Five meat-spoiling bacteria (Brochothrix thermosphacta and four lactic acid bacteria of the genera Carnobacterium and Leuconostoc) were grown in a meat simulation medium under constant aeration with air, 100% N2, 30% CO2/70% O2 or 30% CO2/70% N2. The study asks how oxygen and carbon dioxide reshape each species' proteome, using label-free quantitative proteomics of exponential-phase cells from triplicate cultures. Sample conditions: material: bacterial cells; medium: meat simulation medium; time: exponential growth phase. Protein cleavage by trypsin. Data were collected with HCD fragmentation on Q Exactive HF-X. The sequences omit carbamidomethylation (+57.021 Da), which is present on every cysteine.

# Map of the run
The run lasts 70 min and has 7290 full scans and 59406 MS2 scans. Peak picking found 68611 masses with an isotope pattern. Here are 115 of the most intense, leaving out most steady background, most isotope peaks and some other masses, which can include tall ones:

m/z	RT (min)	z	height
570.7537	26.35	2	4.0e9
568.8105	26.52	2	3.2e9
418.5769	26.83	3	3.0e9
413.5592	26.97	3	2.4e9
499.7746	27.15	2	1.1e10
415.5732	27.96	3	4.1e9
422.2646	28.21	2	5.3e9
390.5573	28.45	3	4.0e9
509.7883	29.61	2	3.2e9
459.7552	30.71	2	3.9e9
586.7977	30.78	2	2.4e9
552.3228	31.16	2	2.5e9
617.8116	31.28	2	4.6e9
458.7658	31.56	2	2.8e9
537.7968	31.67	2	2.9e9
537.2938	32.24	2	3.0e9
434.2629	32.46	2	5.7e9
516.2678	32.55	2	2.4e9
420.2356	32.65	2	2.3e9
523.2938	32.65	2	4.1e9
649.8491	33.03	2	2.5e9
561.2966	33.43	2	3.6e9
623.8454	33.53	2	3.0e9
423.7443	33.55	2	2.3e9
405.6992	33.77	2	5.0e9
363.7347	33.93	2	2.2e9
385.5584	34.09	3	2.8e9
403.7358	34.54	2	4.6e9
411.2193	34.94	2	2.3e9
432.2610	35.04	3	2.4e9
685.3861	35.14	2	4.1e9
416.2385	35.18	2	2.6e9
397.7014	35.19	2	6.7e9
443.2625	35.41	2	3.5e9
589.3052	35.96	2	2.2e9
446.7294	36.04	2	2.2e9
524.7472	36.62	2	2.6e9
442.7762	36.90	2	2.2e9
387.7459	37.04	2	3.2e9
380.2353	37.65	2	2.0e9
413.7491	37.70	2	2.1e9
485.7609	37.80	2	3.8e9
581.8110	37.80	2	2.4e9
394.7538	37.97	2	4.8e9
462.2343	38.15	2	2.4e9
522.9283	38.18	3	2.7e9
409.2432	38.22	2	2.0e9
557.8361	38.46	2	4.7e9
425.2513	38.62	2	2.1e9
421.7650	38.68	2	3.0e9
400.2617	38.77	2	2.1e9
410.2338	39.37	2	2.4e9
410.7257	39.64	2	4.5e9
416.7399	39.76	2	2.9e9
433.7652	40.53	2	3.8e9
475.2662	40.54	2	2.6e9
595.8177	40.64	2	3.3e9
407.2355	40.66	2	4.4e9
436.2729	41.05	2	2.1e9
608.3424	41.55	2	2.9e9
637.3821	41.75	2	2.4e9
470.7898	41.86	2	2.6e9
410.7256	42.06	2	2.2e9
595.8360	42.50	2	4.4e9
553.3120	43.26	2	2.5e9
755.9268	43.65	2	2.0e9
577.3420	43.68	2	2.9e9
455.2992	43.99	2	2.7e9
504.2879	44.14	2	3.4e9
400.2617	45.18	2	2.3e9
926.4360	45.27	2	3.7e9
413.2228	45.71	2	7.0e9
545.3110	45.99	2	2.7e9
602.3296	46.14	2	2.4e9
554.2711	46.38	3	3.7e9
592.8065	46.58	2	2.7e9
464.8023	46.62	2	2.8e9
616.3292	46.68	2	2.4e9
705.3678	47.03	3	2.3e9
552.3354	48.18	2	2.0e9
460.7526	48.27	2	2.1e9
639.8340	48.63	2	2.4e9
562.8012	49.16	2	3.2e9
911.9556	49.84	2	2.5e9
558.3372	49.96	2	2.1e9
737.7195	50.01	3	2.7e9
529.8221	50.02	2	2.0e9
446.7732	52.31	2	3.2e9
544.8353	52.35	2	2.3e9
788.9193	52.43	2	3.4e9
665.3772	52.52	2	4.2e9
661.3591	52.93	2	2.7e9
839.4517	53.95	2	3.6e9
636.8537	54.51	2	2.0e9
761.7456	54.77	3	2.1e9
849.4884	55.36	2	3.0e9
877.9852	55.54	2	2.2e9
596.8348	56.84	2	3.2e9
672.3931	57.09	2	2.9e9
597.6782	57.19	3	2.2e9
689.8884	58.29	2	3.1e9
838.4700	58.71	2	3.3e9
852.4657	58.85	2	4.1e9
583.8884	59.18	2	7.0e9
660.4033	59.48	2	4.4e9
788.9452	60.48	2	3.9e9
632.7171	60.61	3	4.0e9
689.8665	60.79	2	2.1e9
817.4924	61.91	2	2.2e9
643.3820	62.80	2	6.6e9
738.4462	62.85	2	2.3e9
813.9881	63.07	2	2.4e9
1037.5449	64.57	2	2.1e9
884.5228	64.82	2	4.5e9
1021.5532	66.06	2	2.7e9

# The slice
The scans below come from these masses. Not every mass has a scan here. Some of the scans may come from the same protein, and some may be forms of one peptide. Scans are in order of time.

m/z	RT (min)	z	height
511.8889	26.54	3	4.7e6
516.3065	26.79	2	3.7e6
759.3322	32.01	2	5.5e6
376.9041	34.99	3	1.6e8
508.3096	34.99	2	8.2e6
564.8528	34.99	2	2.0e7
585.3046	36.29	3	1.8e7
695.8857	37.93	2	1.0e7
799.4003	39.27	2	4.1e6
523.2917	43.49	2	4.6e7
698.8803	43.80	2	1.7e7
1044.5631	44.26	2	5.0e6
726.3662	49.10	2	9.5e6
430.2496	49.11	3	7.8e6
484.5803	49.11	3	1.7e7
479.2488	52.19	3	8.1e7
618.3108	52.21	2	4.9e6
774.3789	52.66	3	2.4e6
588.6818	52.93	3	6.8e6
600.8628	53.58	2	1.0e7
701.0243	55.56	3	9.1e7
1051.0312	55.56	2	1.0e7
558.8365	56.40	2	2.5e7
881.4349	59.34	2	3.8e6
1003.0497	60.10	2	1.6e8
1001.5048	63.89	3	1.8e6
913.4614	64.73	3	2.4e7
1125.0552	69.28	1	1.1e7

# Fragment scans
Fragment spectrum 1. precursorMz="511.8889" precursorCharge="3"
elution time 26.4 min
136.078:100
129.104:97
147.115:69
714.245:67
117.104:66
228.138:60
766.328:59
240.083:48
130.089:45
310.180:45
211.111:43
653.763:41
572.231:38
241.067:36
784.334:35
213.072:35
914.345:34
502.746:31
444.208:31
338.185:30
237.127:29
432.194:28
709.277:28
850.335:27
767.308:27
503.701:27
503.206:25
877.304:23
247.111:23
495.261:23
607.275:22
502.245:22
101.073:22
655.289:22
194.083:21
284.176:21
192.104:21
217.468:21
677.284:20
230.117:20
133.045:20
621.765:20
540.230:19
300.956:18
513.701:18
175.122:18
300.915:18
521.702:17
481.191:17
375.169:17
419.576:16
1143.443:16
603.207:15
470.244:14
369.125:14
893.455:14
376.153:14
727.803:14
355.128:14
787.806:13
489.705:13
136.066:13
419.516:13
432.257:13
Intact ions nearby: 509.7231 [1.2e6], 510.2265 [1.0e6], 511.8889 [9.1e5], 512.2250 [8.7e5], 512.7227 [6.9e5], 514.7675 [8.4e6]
Assignment: VQYTQM[Oxidation]CYCHK
Chance of being right: 99%
Fragment assignments: imm. Q = 101.073, y1-H2O = 129.104, y1-NH3 = 130.089, imm. C(cam) = 133.045, imm. Y = 136.078, y1 = 147.115, b2-NH3 = 211.111, b2 = 228.138, y2 = 284.176, y3 = 444.208, y7-CH4SO^2 = 489.705, y7^2 = 521.702, y8-CH4SO^2 = 540.230, y8^2 = 572.231, y4 = 607.275, y9-CH4SO^2 = 621.765, y9^2 = 653.763, y10-NH3^2 = 709.277, y5 = 767.308, y6 = 914.345

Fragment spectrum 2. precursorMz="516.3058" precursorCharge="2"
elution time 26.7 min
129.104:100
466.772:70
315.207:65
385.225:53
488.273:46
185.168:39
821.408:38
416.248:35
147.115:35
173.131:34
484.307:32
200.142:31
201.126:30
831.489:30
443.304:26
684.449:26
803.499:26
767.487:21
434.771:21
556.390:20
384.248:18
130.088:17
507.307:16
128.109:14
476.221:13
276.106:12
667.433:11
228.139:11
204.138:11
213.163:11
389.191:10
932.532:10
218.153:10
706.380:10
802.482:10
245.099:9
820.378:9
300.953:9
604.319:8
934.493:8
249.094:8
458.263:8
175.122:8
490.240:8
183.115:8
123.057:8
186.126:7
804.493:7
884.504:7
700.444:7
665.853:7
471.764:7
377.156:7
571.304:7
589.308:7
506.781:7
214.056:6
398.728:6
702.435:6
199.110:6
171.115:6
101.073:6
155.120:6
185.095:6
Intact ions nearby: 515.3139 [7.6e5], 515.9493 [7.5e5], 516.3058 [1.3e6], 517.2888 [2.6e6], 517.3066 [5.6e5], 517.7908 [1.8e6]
Assignment: VTM[Oxidation]QIKPAK
Chance of being right: 99%
Fragment assignments: imm. Q = 101.073, y1-H2O = 129.104, y1-NH3 = 130.088, y1 = 147.115, a2 = 173.131, b2-H2O = 183.115, y2-H2O = 200.142, b2 = 201.126, y2 = 218.153, y3 = 315.207, internal TM[Oxidation]Q = 377.156, y7-CH4SO^2 = 384.248, internal M[Oxidation]QI = 389.191, b7-H2O^2 = 398.728, y7^2 = 416.248, y8-CH4SO^2 = 434.771, y4 = 443.304, y8-NH3^2 = 458.263, y8^2 = 466.772, b4 = 476.221, precursor-CH4SO^2 = 484.307, internal TM[Oxidation]QI = 490.240, precursor-H2O^2 = 507.307, y5 = 556.390, b5-H2O = 571.304, b5 = 589.308, y6 = 684.449, y7-CH4SO = 767.487, y7 = 831.489, y8 = 932.532

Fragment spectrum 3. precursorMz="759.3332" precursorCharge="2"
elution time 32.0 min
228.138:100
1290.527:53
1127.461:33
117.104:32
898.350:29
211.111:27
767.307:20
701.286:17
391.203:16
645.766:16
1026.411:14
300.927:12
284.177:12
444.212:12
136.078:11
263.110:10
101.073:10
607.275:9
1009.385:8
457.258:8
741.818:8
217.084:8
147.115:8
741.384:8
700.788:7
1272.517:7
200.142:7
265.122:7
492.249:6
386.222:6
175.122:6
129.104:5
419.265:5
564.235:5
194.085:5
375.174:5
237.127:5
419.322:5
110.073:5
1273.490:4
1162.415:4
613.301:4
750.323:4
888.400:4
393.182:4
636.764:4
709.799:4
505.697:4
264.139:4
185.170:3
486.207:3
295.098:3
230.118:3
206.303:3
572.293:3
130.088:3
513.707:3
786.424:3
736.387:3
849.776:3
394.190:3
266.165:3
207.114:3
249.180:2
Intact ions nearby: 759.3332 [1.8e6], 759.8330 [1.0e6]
Against scan 1, this peptide measures about 15.99 Da lighter. The peaks in common include scan 1's b2, y1, y2, y3, y4 and y5. Shifted by that mass, divided by the ion's charge: that scan's y6 to 898.350, y7^2 to 513.707, y8^2 to 564.235, y9^2 to 645.766.
Assignment: VQYTQMCYCHK
Chance of being right: 99%
Fragment assignments: imm. Q = 101.073, imm. H = 110.073, y1-H2O = 129.104, y1-NH3 = 130.088, imm. Y = 136.078, y1 = 147.115, a2 = 200.142, b2-NH3 = 211.111, b2 = 228.138, internal TQ = 230.118, internal YT-CO = 237.127, internal YT = 265.122, y2-H2O = 266.165, y2 = 284.177, internal QYT-H2O = 375.174, b3 = 391.203, internal QYT = 393.182, y3 = 444.212, b4 = 492.249, y7^2 = 513.707, y8^2 = 564.235, y4 = 607.275, y9-H2O^2 = 636.764, y9^2 = 645.766, y10-H2O^2 = 700.788, y10-NH3^2 = 701.286, y10^2 = 709.799, precursor-H2O^2 = 750.323, y5 = 767.307, y6 = 898.350, y7-NH3 = 1009.385, y7 = 1026.411, y8 = 1127.461, y9-H2O = 1272.517, y9-NH3 = 1273.490, y9 = 1290.527

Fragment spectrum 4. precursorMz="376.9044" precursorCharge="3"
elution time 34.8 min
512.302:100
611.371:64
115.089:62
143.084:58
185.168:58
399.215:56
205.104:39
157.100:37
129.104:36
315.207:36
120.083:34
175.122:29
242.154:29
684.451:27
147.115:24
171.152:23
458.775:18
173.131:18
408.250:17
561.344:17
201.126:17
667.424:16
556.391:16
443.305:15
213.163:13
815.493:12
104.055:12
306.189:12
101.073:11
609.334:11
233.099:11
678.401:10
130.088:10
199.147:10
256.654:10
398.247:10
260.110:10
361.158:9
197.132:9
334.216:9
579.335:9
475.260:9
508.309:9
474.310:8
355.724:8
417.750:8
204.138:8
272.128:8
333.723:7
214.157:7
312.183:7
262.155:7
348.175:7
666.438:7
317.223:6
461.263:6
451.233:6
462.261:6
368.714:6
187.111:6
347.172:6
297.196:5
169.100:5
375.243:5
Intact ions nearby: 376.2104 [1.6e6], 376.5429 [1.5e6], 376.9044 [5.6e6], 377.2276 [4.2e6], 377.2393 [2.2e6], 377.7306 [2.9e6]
Compared with scan 2, this peptide measures about 97.09 Da heavier. The peaks in common include that scan's y1, y3, y4, y5 and y6.
Assignment: IVTMQIKPAK
Chance of being right: 99%
Fragment assignments: imm. Q = 101.073, imm. M = 104.055, y1-H2O = 129.104, y1-NH3 = 130.088, y1 = 147.115, a2 = 185.168, y2-NH3 = 201.126, b2 = 213.163, y3-H2O = 297.196, y3 = 315.207, y6-NH3^2 = 334.216, internal TMQ = 361.158, y7^2 = 408.250, y4 = 443.305, y8^2 = 458.775, y9^2 = 508.309, y5 = 556.391, y6-NH3 = 667.424, y6 = 684.451, y7 = 815.493

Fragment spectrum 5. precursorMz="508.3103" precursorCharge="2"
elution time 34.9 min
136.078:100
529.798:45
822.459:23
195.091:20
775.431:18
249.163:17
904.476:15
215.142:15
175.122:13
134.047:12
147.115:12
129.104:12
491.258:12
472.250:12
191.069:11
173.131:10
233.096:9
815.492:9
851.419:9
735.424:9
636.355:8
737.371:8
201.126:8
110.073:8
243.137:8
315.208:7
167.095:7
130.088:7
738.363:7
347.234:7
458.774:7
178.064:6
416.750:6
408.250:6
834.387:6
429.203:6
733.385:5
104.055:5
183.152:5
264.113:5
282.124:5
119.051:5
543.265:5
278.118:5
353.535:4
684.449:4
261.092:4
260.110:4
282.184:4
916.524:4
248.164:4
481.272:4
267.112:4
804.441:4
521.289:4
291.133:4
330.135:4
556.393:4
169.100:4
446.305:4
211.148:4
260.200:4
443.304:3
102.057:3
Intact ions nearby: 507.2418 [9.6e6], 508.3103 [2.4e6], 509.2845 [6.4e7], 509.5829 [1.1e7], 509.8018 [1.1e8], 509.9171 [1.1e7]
Relative to scan 2, this peptide measures about 15.99 Da lighter. Recurring here: scan 2's b2, y1, y3, y4, y5 and y6. Moved by the same mass, divided by the ion's charge: that scan's y7 to 815.492, y7^2 to 408.250, y8^2 to 458.774.
Assignment: VTMQIKPAK
Chance of being right: 90%
Fragment assignments: imm. M = 104.055, y1-H2O = 129.104, y1-NH3 = 130.088, y1 = 147.115, a2 = 173.131, b2 = 201.126, y3 = 315.208, y7^2 = 408.250, y4 = 443.304, y8^2 = 458.774, y5 = 556.393, y6 = 684.449, y7 = 815.492

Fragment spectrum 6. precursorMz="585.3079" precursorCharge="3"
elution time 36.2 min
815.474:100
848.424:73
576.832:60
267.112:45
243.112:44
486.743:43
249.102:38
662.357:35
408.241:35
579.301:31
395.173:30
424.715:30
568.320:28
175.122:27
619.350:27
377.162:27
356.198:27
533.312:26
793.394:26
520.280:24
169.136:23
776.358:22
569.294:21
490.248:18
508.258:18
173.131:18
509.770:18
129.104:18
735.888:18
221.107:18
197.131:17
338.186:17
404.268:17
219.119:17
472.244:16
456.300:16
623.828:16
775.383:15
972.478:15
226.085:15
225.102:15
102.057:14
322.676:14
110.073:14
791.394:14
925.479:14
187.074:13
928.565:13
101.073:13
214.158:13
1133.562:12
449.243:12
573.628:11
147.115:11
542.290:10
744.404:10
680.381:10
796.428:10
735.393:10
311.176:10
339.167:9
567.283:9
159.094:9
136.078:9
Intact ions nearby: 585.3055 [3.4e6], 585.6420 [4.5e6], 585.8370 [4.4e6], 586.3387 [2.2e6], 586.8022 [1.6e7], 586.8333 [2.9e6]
Assignment: EHQIIDGLGEEETKR
Chance of being right: 90%
Fragment assignments: imm. Q = 101.073, a1 = 102.057, imm. H = 110.073, y1 = 175.122, internal GE = 187.074, b2-H2O = 249.102, b2 = 267.112, b5^2 = 311.176, y5-H2O^2 = 322.676, b3-H2O = 377.162, b3 = 395.173, y3 = 404.268, y7^2 = 424.715, b4-H2O = 490.248, b4 = 508.258, y9^2 = 509.770, y4 = 533.312, y14^3 = 542.290, y10^2 = 567.283, precursor-H2O^3 = 579.301, y11^2 = 623.828, y5 = 662.357, y13-H2O^2 = 735.393, y13-NH3^2 = 735.888, y13^2 = 744.404, b7-H2O = 775.383, y6 = 791.394, b7 = 793.394, y7 = 848.424, y10 = 1133.562
Another precursor seems to contribute: QNLPVVAGSASK, 2+, precursor 585.84. Ions: y1 = 147.115, b2 = 243.112, b3 = 356.198, y5 = 449.243, y6 = 520.280, y7 = 619.350, y9 = 815.474, y10 = 928.565

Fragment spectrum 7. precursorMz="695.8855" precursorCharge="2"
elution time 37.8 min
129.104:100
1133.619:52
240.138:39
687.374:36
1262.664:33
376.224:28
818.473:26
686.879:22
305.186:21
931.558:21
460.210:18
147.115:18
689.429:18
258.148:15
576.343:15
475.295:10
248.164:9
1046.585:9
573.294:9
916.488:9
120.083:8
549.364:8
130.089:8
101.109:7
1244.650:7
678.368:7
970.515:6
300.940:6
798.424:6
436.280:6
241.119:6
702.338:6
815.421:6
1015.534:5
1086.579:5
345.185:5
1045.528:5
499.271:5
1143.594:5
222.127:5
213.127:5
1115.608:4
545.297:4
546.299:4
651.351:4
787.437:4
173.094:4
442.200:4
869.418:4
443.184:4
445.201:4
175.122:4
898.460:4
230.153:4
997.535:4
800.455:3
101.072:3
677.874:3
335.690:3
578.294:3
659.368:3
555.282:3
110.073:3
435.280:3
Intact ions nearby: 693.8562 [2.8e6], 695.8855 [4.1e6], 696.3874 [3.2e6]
Assignment: KESDIELTVAGTK
Chance of being right: 99%
Fragment assignments: a1 = 101.109, y1-H2O = 129.104, y1-NH3 = 130.089, y1 = 147.115, a2 = 230.153, b2-H2O = 240.138, b2-NH3 = 241.119, y2 = 248.164, b2 = 258.148, y3 = 305.186, b3 = 345.185, y4 = 376.224, b4-H2O = 442.200, b4-NH3 = 443.184, internal ESDI = 445.201, b4 = 460.210, y5 = 475.295, b9-H2O^2 = 499.271, a5 = 545.297, b5-H2O = 555.282, b5 = 573.294, y6 = 576.343, precursor-H2O^2 = 686.879, precursor-NH3^2 = 687.374, y7 = 689.429, b6 = 702.338, y8-H2O = 800.455, b7 = 815.421, y8 = 818.473, b8-H2O = 898.460, y9 = 931.558, b9-H2O = 997.535, b9 = 1015.534, y10 = 1046.585, b10 = 1086.579, y11-H2O = 1115.608, y11 = 1133.619, b11 = 1143.594, b12 = 1244.650, y12 = 1262.664
Another precursor seems to contribute: MSQEEQIEIER, 2+, precursor 696.34. Ions: y1 = 175.122, y4 = 546.299, y6 = 787.437, y7 = 916.488, y8 = 1045.528

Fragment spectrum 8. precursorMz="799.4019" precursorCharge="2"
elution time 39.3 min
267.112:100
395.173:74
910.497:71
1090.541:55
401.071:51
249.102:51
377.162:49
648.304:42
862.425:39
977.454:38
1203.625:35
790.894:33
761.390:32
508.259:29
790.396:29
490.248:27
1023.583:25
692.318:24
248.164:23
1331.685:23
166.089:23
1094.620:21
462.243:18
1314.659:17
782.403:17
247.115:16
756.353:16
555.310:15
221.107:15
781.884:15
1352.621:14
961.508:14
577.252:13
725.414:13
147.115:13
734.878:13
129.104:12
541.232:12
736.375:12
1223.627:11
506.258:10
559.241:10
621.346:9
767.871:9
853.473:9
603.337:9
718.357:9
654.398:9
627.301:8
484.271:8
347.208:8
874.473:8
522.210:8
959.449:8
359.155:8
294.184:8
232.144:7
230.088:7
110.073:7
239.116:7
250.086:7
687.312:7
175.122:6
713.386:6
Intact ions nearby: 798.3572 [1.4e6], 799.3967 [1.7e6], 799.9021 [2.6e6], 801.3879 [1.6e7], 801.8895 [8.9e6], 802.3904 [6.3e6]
Compared with scan 6, this peptide measures about 156.11 Da lighter. The peaks in common include that scan's b2, b3 and b4. Moved by the same mass: that scan's y7 to 692.318 (y6 here), y10 to 977.454 (y9 here).
Assignment: EHQIIDGLGEEETK
Chance of being right: 99%
Fragment assignments: imm. H = 110.073, y1-H2O = 129.104, y1 = 147.115, a2 = 239.116, y2 = 248.164, b2-H2O = 249.102, b2 = 267.112, b3-H2O = 377.162, b3 = 395.173, b4-H2O = 490.248, y4 = 506.258, b4 = 508.259, b5-H2O = 603.337, b5 = 621.346, y6 = 692.318, b6-H2O = 718.357, y13^2 = 734.878, b6 = 736.375, precursor-H2O^2 = 790.396, precursor-NH3^2 = 790.894, y8 = 862.425, y9-H2O = 959.449, y9 = 977.454, y10 = 1090.541, y11 = 1203.625, y12-NH3 = 1314.659, y12 = 1331.685
Another precursor seems to contribute: VM[Oxidation]EDM[Oxidation]SIIGETEGR, 2+, precursor 799.87. Ions: y1 = 175.122, y2 = 232.144, b2 = 247.115, y6 = 648.304, y7 = 761.390, y8 = 874.473, y9 = 961.508, y12 = 1352.621

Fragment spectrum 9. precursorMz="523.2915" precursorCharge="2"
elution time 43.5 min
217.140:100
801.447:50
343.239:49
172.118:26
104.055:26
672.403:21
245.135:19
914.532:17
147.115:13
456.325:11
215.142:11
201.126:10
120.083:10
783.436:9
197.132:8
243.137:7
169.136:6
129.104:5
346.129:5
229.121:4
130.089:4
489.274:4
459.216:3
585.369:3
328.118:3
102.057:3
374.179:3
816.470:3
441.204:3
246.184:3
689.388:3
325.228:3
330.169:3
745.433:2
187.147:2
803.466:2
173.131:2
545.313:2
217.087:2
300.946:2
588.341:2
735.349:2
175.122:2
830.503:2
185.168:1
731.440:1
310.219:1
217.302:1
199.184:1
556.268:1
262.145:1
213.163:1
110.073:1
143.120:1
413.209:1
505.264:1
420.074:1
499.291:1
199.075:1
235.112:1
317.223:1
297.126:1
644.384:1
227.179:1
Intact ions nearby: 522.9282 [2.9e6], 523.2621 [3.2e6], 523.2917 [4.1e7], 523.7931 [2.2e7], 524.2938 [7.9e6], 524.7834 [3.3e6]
Assignment: MLESELPVK
Chance of being right: 99%
Fragment assignments: imm. E = 102.057, imm. M = 104.055, y1-H2O = 129.104, y1-NH3 = 130.089, y1 = 147.115, internal PV-CO = 169.136, internal PV = 197.132, internal ES-H2O = 199.075, internal LE-CO = 215.142, internal ES = 217.087, a2 = 217.140, internal LE = 243.137, b2 = 245.135, y2 = 246.184, internal LPV = 310.219, y3-H2O = 325.228, internal ESE-H2O = 328.118, internal LES = 330.169, y3 = 343.239, internal ESE = 346.129, b3 = 374.179, y4 = 456.325, internal LESE = 459.216, y5 = 585.369, y6 = 672.403, y7-H2O = 783.436, y7 = 801.447, y8 = 914.532
Another precursor seems to contribute: DIATVGEIAR, 2+, precursor 522.80. Ions: y1 = 175.122, b2 = 229.121, y5 = 545.313, y6 = 644.384, y7 = 745.433, y8 = 816.470

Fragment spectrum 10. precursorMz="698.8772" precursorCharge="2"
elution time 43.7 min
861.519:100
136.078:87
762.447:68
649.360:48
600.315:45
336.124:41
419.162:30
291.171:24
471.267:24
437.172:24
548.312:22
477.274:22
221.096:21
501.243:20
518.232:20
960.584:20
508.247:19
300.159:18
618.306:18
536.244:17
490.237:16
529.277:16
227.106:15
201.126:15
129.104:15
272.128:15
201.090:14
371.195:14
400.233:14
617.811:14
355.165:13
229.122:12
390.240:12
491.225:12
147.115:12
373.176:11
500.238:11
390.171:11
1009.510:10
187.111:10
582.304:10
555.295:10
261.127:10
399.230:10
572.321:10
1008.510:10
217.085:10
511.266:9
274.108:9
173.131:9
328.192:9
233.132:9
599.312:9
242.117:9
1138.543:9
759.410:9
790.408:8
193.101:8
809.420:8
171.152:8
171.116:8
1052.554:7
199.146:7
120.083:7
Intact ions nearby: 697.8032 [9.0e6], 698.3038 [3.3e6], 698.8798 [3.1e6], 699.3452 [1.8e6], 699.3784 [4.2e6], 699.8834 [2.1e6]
Assignment: YGDTVVLTASVGSK
Chance of being right: 99%
Fragment assignments: y1-H2O = 129.104, imm. Y = 136.078, y1 = 147.115, internal VV-CO = 171.152, internal TV-CO = 173.131, internal SV = 187.111, a2 = 193.101, internal VV = 199.146, internal TV = 201.126, internal DT = 217.085, b2 = 221.096, internal GDT = 274.108, y3 = 291.171, b3 = 336.124, internal GDTV = 373.176, y4 = 390.240, b4-H2O = 419.162, b4 = 437.172, y5 = 477.274, a5 = 508.247, b5-H2O = 518.232, b5 = 536.244, y6 = 548.312, y7 = 649.360, y8 = 762.447, y9 = 861.519, y10 = 960.584

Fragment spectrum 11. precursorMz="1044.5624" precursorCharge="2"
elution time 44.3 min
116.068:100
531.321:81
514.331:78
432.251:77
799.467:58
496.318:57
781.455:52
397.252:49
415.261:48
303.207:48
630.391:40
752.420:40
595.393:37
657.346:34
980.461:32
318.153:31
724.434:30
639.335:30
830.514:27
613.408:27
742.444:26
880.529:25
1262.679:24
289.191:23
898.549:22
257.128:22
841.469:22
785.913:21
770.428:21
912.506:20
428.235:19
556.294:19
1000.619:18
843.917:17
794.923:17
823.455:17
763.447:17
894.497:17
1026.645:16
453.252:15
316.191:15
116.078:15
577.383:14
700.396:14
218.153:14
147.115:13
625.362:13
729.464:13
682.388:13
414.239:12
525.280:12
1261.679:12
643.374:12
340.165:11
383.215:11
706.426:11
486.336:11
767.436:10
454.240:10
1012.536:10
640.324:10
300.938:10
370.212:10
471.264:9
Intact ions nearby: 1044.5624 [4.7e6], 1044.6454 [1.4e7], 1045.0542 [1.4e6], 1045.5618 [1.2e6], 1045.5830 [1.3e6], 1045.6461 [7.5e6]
Assignment: TNQRPVELINDENYIAAK
Chance of being right: 90%
Fragment assignments: y1 = 147.115, y2 = 218.153, y3 = 289.191, y14-H2O^2 = 785.913, y14^2 = 794.923, b14^2 = 843.917, b11-H2O = 1262.679

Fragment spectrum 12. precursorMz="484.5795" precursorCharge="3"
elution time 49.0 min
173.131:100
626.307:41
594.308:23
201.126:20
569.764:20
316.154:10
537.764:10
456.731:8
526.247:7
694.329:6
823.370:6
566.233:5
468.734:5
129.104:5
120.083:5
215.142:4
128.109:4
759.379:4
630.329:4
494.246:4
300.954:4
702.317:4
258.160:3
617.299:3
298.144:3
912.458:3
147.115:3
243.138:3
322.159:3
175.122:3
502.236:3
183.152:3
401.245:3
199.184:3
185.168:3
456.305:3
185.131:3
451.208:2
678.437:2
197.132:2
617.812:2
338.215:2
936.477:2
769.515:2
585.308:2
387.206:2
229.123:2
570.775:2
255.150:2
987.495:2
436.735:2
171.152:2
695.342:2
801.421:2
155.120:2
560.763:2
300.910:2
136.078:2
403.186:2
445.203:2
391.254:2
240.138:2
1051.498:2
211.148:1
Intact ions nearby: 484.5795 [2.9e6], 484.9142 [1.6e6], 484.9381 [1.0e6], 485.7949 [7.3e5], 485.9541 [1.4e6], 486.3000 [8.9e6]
Assignment: SILSDLEKDEM[Oxidation]R
Chance of being right: 99%
Fragment assignments: a2 = 173.131, y1 = 175.122, b2 = 201.126, internal LE-CO = 215.142, internal DL = 229.123, internal LE = 243.138, y2-CH4SO = 258.160, internal LSD-H2O = 298.144, internal LSD = 316.154, y2 = 322.159, y3-CH4SO = 387.206, b4 = 401.245, y6-H2O^2 = 403.186, y7-CH4SO^2 = 436.735, internal SDLE = 445.203, y3 = 451.208, y7^2 = 468.734, y8-CH4SO^2 = 494.246, y4-CH4SO = 502.236, y8^2 = 526.247, y9-CH4SO^2 = 537.764, y9-H2O^2 = 560.763, y4 = 566.233, y9^2 = 569.764, y10-CH4SO^2 = 594.308, y10-H2O^2 = 617.299, y10^2 = 626.307, y5-CH4SO = 630.329, y5 = 694.329, y6-CH4SO = 759.379, y6 = 823.370, y8-CH4SO = 987.495

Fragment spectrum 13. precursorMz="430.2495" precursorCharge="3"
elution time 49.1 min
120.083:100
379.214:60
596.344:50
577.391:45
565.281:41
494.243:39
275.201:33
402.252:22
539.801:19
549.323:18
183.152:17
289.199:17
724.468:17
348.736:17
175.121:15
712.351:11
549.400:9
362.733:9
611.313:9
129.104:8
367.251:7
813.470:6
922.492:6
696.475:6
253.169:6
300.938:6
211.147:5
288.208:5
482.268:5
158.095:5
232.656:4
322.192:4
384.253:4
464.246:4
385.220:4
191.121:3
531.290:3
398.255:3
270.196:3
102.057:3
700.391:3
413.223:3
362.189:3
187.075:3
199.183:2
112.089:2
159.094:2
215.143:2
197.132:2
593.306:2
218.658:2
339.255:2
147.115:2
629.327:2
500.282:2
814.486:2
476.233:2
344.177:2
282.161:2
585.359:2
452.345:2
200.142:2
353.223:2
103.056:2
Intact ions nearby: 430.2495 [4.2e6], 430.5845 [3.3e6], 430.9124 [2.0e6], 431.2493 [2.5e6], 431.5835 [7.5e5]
Assignment: PIRPLFADGFR
Chance of being right: 99%
Fragment assignments: imm. R-NH3 = 112.089, imm. F = 120.083, y1-NH3 = 158.095, y1 = 175.121, a2 = 183.152, internal AD = 187.075, b2 = 211.147, b4^2 = 232.656, internal IR = 270.196, b5^2 = 289.199, y2 = 322.192, a3 = 339.255, y3-NH3 = 362.189, b6^2 = 362.733, b3 = 367.251, y3 = 379.214, b7^2 = 398.255, y7^2 = 413.223, y4-H2O = 476.233, y4 = 494.243, y9-NH3^2 = 531.290, y9^2 = 539.801, y5 = 565.281, b5 = 577.391, y10^2 = 596.344, y6 = 712.351, y8 = 922.492

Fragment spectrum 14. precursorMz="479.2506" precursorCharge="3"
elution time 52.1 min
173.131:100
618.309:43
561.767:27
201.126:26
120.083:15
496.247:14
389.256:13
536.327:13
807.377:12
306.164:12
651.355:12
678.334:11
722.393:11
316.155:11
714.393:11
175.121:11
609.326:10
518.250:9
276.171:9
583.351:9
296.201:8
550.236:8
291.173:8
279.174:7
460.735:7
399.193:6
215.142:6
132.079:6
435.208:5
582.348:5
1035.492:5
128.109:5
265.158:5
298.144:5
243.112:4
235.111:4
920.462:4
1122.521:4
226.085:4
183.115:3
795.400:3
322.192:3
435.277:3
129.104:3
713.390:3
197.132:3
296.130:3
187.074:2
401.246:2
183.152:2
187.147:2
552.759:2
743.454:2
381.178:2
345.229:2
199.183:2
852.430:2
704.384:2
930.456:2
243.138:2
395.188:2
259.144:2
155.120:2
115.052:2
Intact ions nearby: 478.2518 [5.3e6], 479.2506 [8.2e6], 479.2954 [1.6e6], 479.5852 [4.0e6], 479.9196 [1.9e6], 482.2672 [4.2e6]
Relative to scan 12, this peptide measures about 15.99 Da lighter. Shared peaks include scan 12's b2, b4 and y1. Shifted by that mass, divided by the ion's charge: scan 12's y2 to 306.164, y4 to 550.236, y5 to 678.334, y6 to 807.377, y7^2 to 460.735.
Assignment: SILSDLEKDEMR
Chance of being right: 99%
Fragment assignments: a2 = 173.131, y1 = 175.121, b2-H2O = 183.115, b2 = 201.126, internal LE-CO = 215.142, internal LE = 243.138, b3-H2O = 296.201, internal LSD-H2O = 298.144, y2 = 306.164, internal LSD = 316.155, y6-H2O^2 = 395.188, b4 = 401.246, y3 = 435.208, y7^2 = 460.735, y8^2 = 518.250, y4 = 550.236, y9-H2O^2 = 552.759, y9^2 = 561.767, y10^2 = 618.309, y5 = 678.334, y6 = 807.377, y7 = 920.462, y8 = 1035.492, y9 = 1122.521

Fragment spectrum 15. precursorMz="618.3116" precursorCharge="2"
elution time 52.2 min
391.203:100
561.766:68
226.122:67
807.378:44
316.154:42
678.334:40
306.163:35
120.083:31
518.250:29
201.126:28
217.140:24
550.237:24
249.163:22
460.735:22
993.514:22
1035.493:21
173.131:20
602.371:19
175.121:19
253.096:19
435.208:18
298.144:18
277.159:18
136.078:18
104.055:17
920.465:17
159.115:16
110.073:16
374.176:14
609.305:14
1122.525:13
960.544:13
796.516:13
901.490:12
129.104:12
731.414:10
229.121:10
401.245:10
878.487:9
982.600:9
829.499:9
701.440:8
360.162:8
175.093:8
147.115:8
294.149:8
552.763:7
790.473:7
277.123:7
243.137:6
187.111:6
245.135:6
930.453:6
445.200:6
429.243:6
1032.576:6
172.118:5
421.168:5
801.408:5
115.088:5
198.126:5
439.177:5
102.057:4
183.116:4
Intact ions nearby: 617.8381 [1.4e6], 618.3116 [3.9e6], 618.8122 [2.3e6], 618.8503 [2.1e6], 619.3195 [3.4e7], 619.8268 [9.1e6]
Against scan 14, this peptide measures about 200.12 Da lighter. The two peak together, so the shorter may have broken off the longer in the ion source. Shared peaks include scan 14's y5, y6, y7, y7^2, y8, y8^2, y9 and y9^2. Moved by the same mass: scan 14's b4 to 201.126 (b2 here).
Assignment: LSDLEKDEMR
Chance of being right: 99%
Fragment assignments: imm. E = 102.057, imm. M = 104.055, a2 = 173.131, y1 = 175.121, b2-H2O = 183.116, b2 = 201.126, internal DL = 229.121, internal LE = 243.137, b3-H2O = 298.144, y2 = 306.163, b3 = 316.154, a4 = 401.245, b4 = 429.243, y3 = 435.208, internal SDLE = 445.200, y7^2 = 460.735, y8^2 = 518.250, y4 = 550.237, y9-H2O^2 = 552.763, y9^2 = 561.766, precursor-H2O^2 = 609.305, y5 = 678.334, b7 = 801.408, y6 = 807.378, y7 = 920.465, b8 = 930.453, y8 = 1035.493, y9 = 1122.525

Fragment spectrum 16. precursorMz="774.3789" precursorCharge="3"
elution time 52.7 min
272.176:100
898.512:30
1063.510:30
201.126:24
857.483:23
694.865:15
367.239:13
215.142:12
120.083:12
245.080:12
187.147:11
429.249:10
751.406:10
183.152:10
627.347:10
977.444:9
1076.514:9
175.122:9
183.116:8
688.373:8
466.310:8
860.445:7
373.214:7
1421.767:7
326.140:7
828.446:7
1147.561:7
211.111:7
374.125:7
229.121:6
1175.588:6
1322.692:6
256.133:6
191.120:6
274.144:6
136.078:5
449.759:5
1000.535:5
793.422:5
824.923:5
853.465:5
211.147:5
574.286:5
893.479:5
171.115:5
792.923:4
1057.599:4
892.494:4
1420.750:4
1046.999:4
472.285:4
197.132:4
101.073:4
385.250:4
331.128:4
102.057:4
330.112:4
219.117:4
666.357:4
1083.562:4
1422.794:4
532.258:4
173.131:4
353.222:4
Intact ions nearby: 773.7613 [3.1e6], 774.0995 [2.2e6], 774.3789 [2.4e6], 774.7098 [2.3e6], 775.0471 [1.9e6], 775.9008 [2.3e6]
Assignment: EVDEEAM[Oxidation]LGAIM[Oxidation]FGHEEIIR
Chance of being right: 90%
Fragment assignments: a1 = 102.057, imm. F = 120.083, y1 = 175.122, a2 = 201.126, b2-H2O = 211.111, b2 = 229.121, b3-H2O = 326.140, internal DEE = 374.125, y9^2 = 574.286, y11^2 = 666.357, y12^2 = 694.865, y13^2 = 751.406, y14-CH4SO^2 = 792.923, y14-CH4SO^2 M+1 = 793.422, y14^2 = 824.923, y15-CH4SO^2 = 828.446, y7 = 853.465, y15^2 = 860.445, y8 = 1000.535, y18^2 = 1046.999, y9 = 1147.561

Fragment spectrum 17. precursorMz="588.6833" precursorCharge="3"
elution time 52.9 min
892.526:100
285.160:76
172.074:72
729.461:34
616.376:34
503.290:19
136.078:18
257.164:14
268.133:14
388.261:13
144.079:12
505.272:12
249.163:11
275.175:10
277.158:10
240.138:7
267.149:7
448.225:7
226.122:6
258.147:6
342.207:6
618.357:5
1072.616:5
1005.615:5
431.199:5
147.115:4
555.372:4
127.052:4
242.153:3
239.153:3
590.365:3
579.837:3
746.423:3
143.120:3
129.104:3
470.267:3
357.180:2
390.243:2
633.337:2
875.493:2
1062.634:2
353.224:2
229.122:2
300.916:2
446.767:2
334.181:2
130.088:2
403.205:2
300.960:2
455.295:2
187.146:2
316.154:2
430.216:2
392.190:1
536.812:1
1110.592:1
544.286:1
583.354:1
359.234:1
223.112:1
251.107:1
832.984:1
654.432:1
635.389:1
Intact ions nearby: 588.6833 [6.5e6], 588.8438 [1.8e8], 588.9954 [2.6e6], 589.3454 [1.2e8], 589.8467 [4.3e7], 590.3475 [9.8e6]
Assignment: VDEIRPLASEVGILPR
Chance of being right: 60%
Fragment assignments: a3 = 316.154, y5 = 555.372, y6 = 654.432, y15^2 = 832.984, b10 = 1110.592

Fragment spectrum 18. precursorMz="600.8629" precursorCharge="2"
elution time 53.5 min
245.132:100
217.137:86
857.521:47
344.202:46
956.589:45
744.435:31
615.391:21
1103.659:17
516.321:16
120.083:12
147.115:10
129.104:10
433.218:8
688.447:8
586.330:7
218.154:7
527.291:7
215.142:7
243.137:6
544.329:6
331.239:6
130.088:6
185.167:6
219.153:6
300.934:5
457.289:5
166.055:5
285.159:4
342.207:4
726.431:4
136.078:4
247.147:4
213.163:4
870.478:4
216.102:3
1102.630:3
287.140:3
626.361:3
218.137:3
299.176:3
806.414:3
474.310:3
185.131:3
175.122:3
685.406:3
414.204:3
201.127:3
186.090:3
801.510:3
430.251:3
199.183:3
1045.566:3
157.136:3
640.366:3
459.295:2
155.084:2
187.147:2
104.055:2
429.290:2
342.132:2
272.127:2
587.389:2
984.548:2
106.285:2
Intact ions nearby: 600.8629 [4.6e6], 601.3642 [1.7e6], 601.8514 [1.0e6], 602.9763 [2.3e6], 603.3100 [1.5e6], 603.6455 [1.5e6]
Assignment: PFVIEVGQIAK
Chance of being right: 99%
Fragment assignments: imm. F = 120.083, y1-H2O = 129.104, y1-NH3 = 130.088, y1 = 147.115, internal IA-CO = 157.136, internal IA = 185.131, internal VI-CO = 185.167, internal GQ = 186.090, y2-NH3 = 201.127, internal VI = 213.163, internal IE-CO = 215.142, a2 = 217.137, y2 = 218.154, internal FV-CO = 219.153, internal IE = 243.137, b2 = 245.132, internal FV = 247.147, internal VGQ = 285.159, internal GQI = 299.176, y3 = 331.239, internal VIE = 342.207, b3 = 344.202, internal EVGQ = 414.204, a4 = 429.290, b4 = 457.289, y4 = 459.295, y5 = 516.321, b5 = 586.330, y6 = 615.391, b6 = 685.406, y7-H2O = 726.431, y7 = 744.435, y8 = 857.521, b8 = 870.478, y9 = 956.589, y10 = 1103.659

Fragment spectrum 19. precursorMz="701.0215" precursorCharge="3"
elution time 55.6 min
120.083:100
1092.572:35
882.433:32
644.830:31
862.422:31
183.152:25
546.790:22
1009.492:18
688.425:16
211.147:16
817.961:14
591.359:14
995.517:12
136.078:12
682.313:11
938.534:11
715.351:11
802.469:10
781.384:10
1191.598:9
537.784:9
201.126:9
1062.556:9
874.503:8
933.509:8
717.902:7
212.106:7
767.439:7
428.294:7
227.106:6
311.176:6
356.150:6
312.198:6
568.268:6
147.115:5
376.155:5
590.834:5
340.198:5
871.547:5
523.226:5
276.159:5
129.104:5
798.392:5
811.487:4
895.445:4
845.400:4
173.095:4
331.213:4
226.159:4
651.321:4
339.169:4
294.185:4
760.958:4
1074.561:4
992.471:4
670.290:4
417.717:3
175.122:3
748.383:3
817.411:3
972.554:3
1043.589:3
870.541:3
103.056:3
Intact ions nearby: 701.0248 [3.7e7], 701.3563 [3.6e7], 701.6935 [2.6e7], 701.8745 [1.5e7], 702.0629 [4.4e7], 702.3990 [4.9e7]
Assignment: NPKPYDFFPLTVNYEEK
Chance of being right: 99%
Fragment assignments: imm. F = 120.083, y1-H2O = 129.104, imm. Y = 136.078, y1 = 147.115, internal TV = 201.126, b2 = 212.106, internal PK = 226.159, y2 = 276.159, internal PLT-H2O = 294.185, internal PLT = 312.198, internal PYD = 376.155, internal PYDF = 523.226, y9-H2O^2 = 537.784, y9^2 = 546.790, y4 = 568.268, y5 = 682.313, b6 = 715.351, internal PKPYDF = 748.383, y6 = 781.384, b7-NH3 = 845.400, b7 = 862.422, y7 = 882.433, b8-NH3 = 992.471, y8 = 995.517, b8 = 1009.492, y9-H2O = 1074.561, y9 = 1092.572
Another precursor seems to contribute: LPEEMNPFLGVR, 2+, precursor 701.38. Ions: y1 = 175.122, b2 = 211.147, y3 = 331.213, y6 = 688.425, y7 = 802.469, y8 = 933.509, y9 = 1062.556, y10 = 1191.598

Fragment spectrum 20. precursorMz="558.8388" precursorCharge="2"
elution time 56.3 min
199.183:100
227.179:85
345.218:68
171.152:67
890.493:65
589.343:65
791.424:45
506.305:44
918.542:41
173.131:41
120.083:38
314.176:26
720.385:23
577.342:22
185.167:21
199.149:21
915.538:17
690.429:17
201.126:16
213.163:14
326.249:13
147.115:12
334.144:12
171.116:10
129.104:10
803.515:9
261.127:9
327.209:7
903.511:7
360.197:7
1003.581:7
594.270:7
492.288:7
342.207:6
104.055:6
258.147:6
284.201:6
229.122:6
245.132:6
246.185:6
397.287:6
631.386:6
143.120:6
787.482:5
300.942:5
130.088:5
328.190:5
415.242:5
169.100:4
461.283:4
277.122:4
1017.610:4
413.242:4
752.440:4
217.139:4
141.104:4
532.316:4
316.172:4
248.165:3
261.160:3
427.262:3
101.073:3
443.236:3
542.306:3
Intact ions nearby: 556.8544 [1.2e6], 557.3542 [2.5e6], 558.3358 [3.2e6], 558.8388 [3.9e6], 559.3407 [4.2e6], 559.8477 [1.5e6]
Assignment: LLVAMPFPTK
Chance of being right: 99%
Fragment assignments: imm. M = 104.055, imm. F = 120.083, y1-H2O = 129.104, y1-NH3 = 130.088, internal VA-CO = 143.120, y1 = 147.115, internal VA = 171.116, internal LV-CO = 185.167, a2 = 199.183, internal LV = 213.163, b2 = 227.179, internal PF = 245.132, y2 = 248.165, internal LVA = 284.201, b3 = 326.249, y3-H2O = 327.209, y3-NH3 = 328.190, y3 = 345.218, b4 = 397.287, internal LVAM = 415.242, internal PFPT = 443.236, y4 = 492.288, y5 = 589.343, y6 = 720.385, y7 = 791.424, y8 = 890.493, y9 = 1003.581
Another precursor seems to contribute: VVDLLAPYVK, 2+, precursor 558.85. Ions: y2 = 246.185, b3 = 314.176, b4 = 427.262, y4 = 506.305, y5 = 577.342, y6 = 690.429, y7 = 803.515, y8 = 918.542, y9 = 1017.610

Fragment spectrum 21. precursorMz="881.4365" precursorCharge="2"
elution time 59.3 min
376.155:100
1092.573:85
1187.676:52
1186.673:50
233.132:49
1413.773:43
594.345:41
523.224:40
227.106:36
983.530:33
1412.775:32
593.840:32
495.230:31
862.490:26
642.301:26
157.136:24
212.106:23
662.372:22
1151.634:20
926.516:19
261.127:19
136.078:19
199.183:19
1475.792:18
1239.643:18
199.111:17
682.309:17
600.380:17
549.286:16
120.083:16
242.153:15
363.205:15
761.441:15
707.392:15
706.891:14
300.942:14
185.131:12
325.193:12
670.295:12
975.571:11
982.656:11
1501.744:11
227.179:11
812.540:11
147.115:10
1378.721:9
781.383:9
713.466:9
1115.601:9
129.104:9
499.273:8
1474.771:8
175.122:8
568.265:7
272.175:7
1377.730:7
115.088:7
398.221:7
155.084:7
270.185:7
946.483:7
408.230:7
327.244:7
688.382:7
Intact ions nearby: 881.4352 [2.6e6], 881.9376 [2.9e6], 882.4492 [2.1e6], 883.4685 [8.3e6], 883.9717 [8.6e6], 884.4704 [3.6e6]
Compared with scan 19, this peptide measures about 339.18 Da lighter. The peaks in common include that scan's y1, y4, y5, y6 and y9. Shifted by that mass: scan 19's b7 to 523.224 (b4 here), b8 to 670.295 (b5 here).
Assignment: PYDFFPLTVNYEEK
Chance of being right: 99%
Fragment assignments: imm. F = 120.083, y1-H2O = 129.104, imm. Y = 136.078, y1 = 147.115, a2 = 233.132, b2 = 261.127, b3 = 376.155, a4 = 495.230, b4 = 523.224, y4 = 568.265, a5 = 642.301, b5 = 670.295, y5 = 682.309, y6 = 781.383, y9 = 1092.573, y10 = 1239.643, y12 = 1501.744

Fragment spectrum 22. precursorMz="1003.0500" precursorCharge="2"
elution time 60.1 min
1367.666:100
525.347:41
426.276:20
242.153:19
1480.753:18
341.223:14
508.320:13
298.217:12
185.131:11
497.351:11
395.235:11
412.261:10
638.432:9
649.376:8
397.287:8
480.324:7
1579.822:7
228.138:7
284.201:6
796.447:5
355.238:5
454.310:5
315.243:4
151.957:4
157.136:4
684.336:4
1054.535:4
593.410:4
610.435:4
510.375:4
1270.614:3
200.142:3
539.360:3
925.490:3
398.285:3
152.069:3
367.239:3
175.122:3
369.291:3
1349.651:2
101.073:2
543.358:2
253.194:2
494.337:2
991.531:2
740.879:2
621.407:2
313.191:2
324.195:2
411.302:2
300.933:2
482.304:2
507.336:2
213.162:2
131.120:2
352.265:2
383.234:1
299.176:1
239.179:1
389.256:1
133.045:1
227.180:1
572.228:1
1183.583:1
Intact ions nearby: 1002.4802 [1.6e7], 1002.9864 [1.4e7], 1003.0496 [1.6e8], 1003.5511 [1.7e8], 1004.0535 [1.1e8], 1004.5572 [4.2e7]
Assignment: ALLQVIPSEEEFPYTIR
Chance of being right: 99%
Fragment assignments: imm. Q = 101.073, a2 = 157.136, y1 = 175.122, b2 = 185.131, internal QV-CO = 200.142, internal VI = 213.162, internal LL = 227.180, internal QV = 228.138, internal LQ = 242.153, b3 = 298.217, internal LQV = 341.223, internal LLQ = 355.238, y3 = 389.256, a4 = 398.285, b4 = 426.276, internal LLQV = 454.310, a5 = 497.351, b5-H2O = 507.336, b5-NH3 = 508.320, b5 = 525.347, internal PSEEE = 572.228, a6 = 610.435, b6-NH3 = 621.407, b6 = 638.432, y5 = 649.376, y11^2 = 684.336, y12^2 = 740.879, y6 = 796.447, y7 = 925.490, y8 = 1054.535, y9 = 1183.583, y10 = 1270.614, y11-H2O = 1349.651, y11 = 1367.666, y12 = 1480.753, y13 = 1579.822

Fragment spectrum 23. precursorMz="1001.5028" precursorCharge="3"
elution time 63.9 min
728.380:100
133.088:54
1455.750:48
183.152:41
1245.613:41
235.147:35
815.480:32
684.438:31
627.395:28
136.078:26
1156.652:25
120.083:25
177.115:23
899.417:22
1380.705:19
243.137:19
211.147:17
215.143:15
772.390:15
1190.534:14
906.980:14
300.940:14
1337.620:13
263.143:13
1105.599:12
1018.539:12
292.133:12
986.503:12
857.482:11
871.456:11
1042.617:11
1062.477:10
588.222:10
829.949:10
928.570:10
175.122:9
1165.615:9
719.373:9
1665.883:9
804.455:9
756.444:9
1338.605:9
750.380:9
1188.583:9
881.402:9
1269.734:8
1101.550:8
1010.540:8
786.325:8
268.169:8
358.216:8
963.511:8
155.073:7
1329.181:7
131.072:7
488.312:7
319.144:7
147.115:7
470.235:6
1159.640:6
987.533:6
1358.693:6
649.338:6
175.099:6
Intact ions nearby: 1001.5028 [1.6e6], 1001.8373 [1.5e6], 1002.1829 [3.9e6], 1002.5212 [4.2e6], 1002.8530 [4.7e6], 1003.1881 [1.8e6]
Assignment: LDDEDPTLYQFPIPIGSDETEPLLER
Chance of being right: 99%
Fragment assignments: imm. F = 120.083, imm. Y = 136.078, y1 = 175.122, internal PI-CO = 183.152, internal PI = 211.147, internal TL = 215.143, internal LE = 243.137, internal PIG = 268.169, internal YQ = 292.133, internal FPI = 358.216, b5 = 588.222, y5 = 627.395, y13-H2O^2 = 719.373, y13^2 = 728.380, y6 = 756.444, b7 = 786.325, y7 = 857.482, b8-H2O = 881.402, b8 = 899.417, y16^2 = 906.980, b9 = 1062.477, y9 = 1101.550, y10 = 1188.583, b10 = 1190.534, y11 = 1245.613, b11 = 1337.620, y12 = 1358.693, y13 = 1455.750, y15 = 1665.883

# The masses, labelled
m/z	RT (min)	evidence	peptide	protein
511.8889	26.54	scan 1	VQYTQM[Oxidation]CYCHK	Uncharacterized protein (A0A1D2LG58)
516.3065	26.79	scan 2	VTM[Oxidation]QIKPAK	pnp
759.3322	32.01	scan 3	VQYTQMCYCHK	Uncharacterized protein (A0A1D2LG58)
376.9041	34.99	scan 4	IVTMQIKPAK	pnp
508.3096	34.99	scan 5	VTMQIKPAK	pnp
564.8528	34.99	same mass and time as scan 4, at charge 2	IVTMQIKPAK	pnp
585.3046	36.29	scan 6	EHQIIDGLGEEETKR	pnp
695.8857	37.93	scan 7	KESDIELTVAGTK	pnp
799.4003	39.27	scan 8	EHQIIDGLGEEETK	pnp
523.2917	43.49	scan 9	MLESELPVK	Knr4/Smi1-like domain-containing protein (A0A1D2L6H6)
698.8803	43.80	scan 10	YGDTVVLTASVGSK	pnp
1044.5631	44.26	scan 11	TNQRPVELINDENYIAAK	Uncharacterized protein (A0A1D2LG58)
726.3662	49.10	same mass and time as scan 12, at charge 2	SILSDLEKDEM[Oxidation]R	pnp
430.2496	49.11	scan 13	PIRPLFADGFR	pnp
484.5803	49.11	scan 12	SILSDLEKDEM[Oxidation]R	pnp
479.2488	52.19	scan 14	SILSDLEKDEMR	pnp
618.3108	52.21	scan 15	LSDLEKDEMR	pnp
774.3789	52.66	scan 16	EVDEEAM[Oxidation]LGAIM[Oxidation]FGHEEIIR	pnp
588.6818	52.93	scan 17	VDEIRPLASEVGILPR (uncertain)	pnp, if the peptide is right
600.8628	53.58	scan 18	PFVIEVGQIAK	pnp
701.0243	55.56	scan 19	NPKPYDFFPLTVNYEEK	pnp
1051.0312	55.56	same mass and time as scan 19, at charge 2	NPKPYDFFPLTVNYEEK	pnp
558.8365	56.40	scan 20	LLVAMPFPTK	Uncharacterized protein (A0A1D2LG58)
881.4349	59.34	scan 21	PYDFFPLTVNYEEK	pnp
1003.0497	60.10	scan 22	ALLQVIPSEEEFPYTIR	pnp
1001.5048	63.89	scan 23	LDDEDPTLYQFPIPIGSDETEPLLER	Knr4/Smi1-like domain-containing protein (A0A1D2L6H6)
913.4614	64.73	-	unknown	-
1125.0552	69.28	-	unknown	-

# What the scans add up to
- Scans 1, 3, 11 and 20: 3 peptides of Uncharacterized protein (BTBSAS_70123, A0A1D2LG58). These scans cover residues 29-46, 77-86 and 149-159 of its 218 residues.
- Scans 2, 4, 5, 6, 7, 8, 10, 12, 13, 14, 15, 16, 18, 19, 21 and 22: 14 peptides of Polyribonucleotide nucleotidyltransferase (pnp, A0A1D2KHP7). These scans cover residues 15-25, 35-65, 97-107, 170-182, 194-213, 299-310, 365-379, 414-430 and 559-568 of its 703 residues. Scan 17 may belong here too.
- Scans 9 and 23: 2 peptides of Knr4/Smi1-like domain-containing protein (BTBSAS_20218, A0A1D2L6H6). These scans cover residues 35-43 and 123-148 of its 168 residues.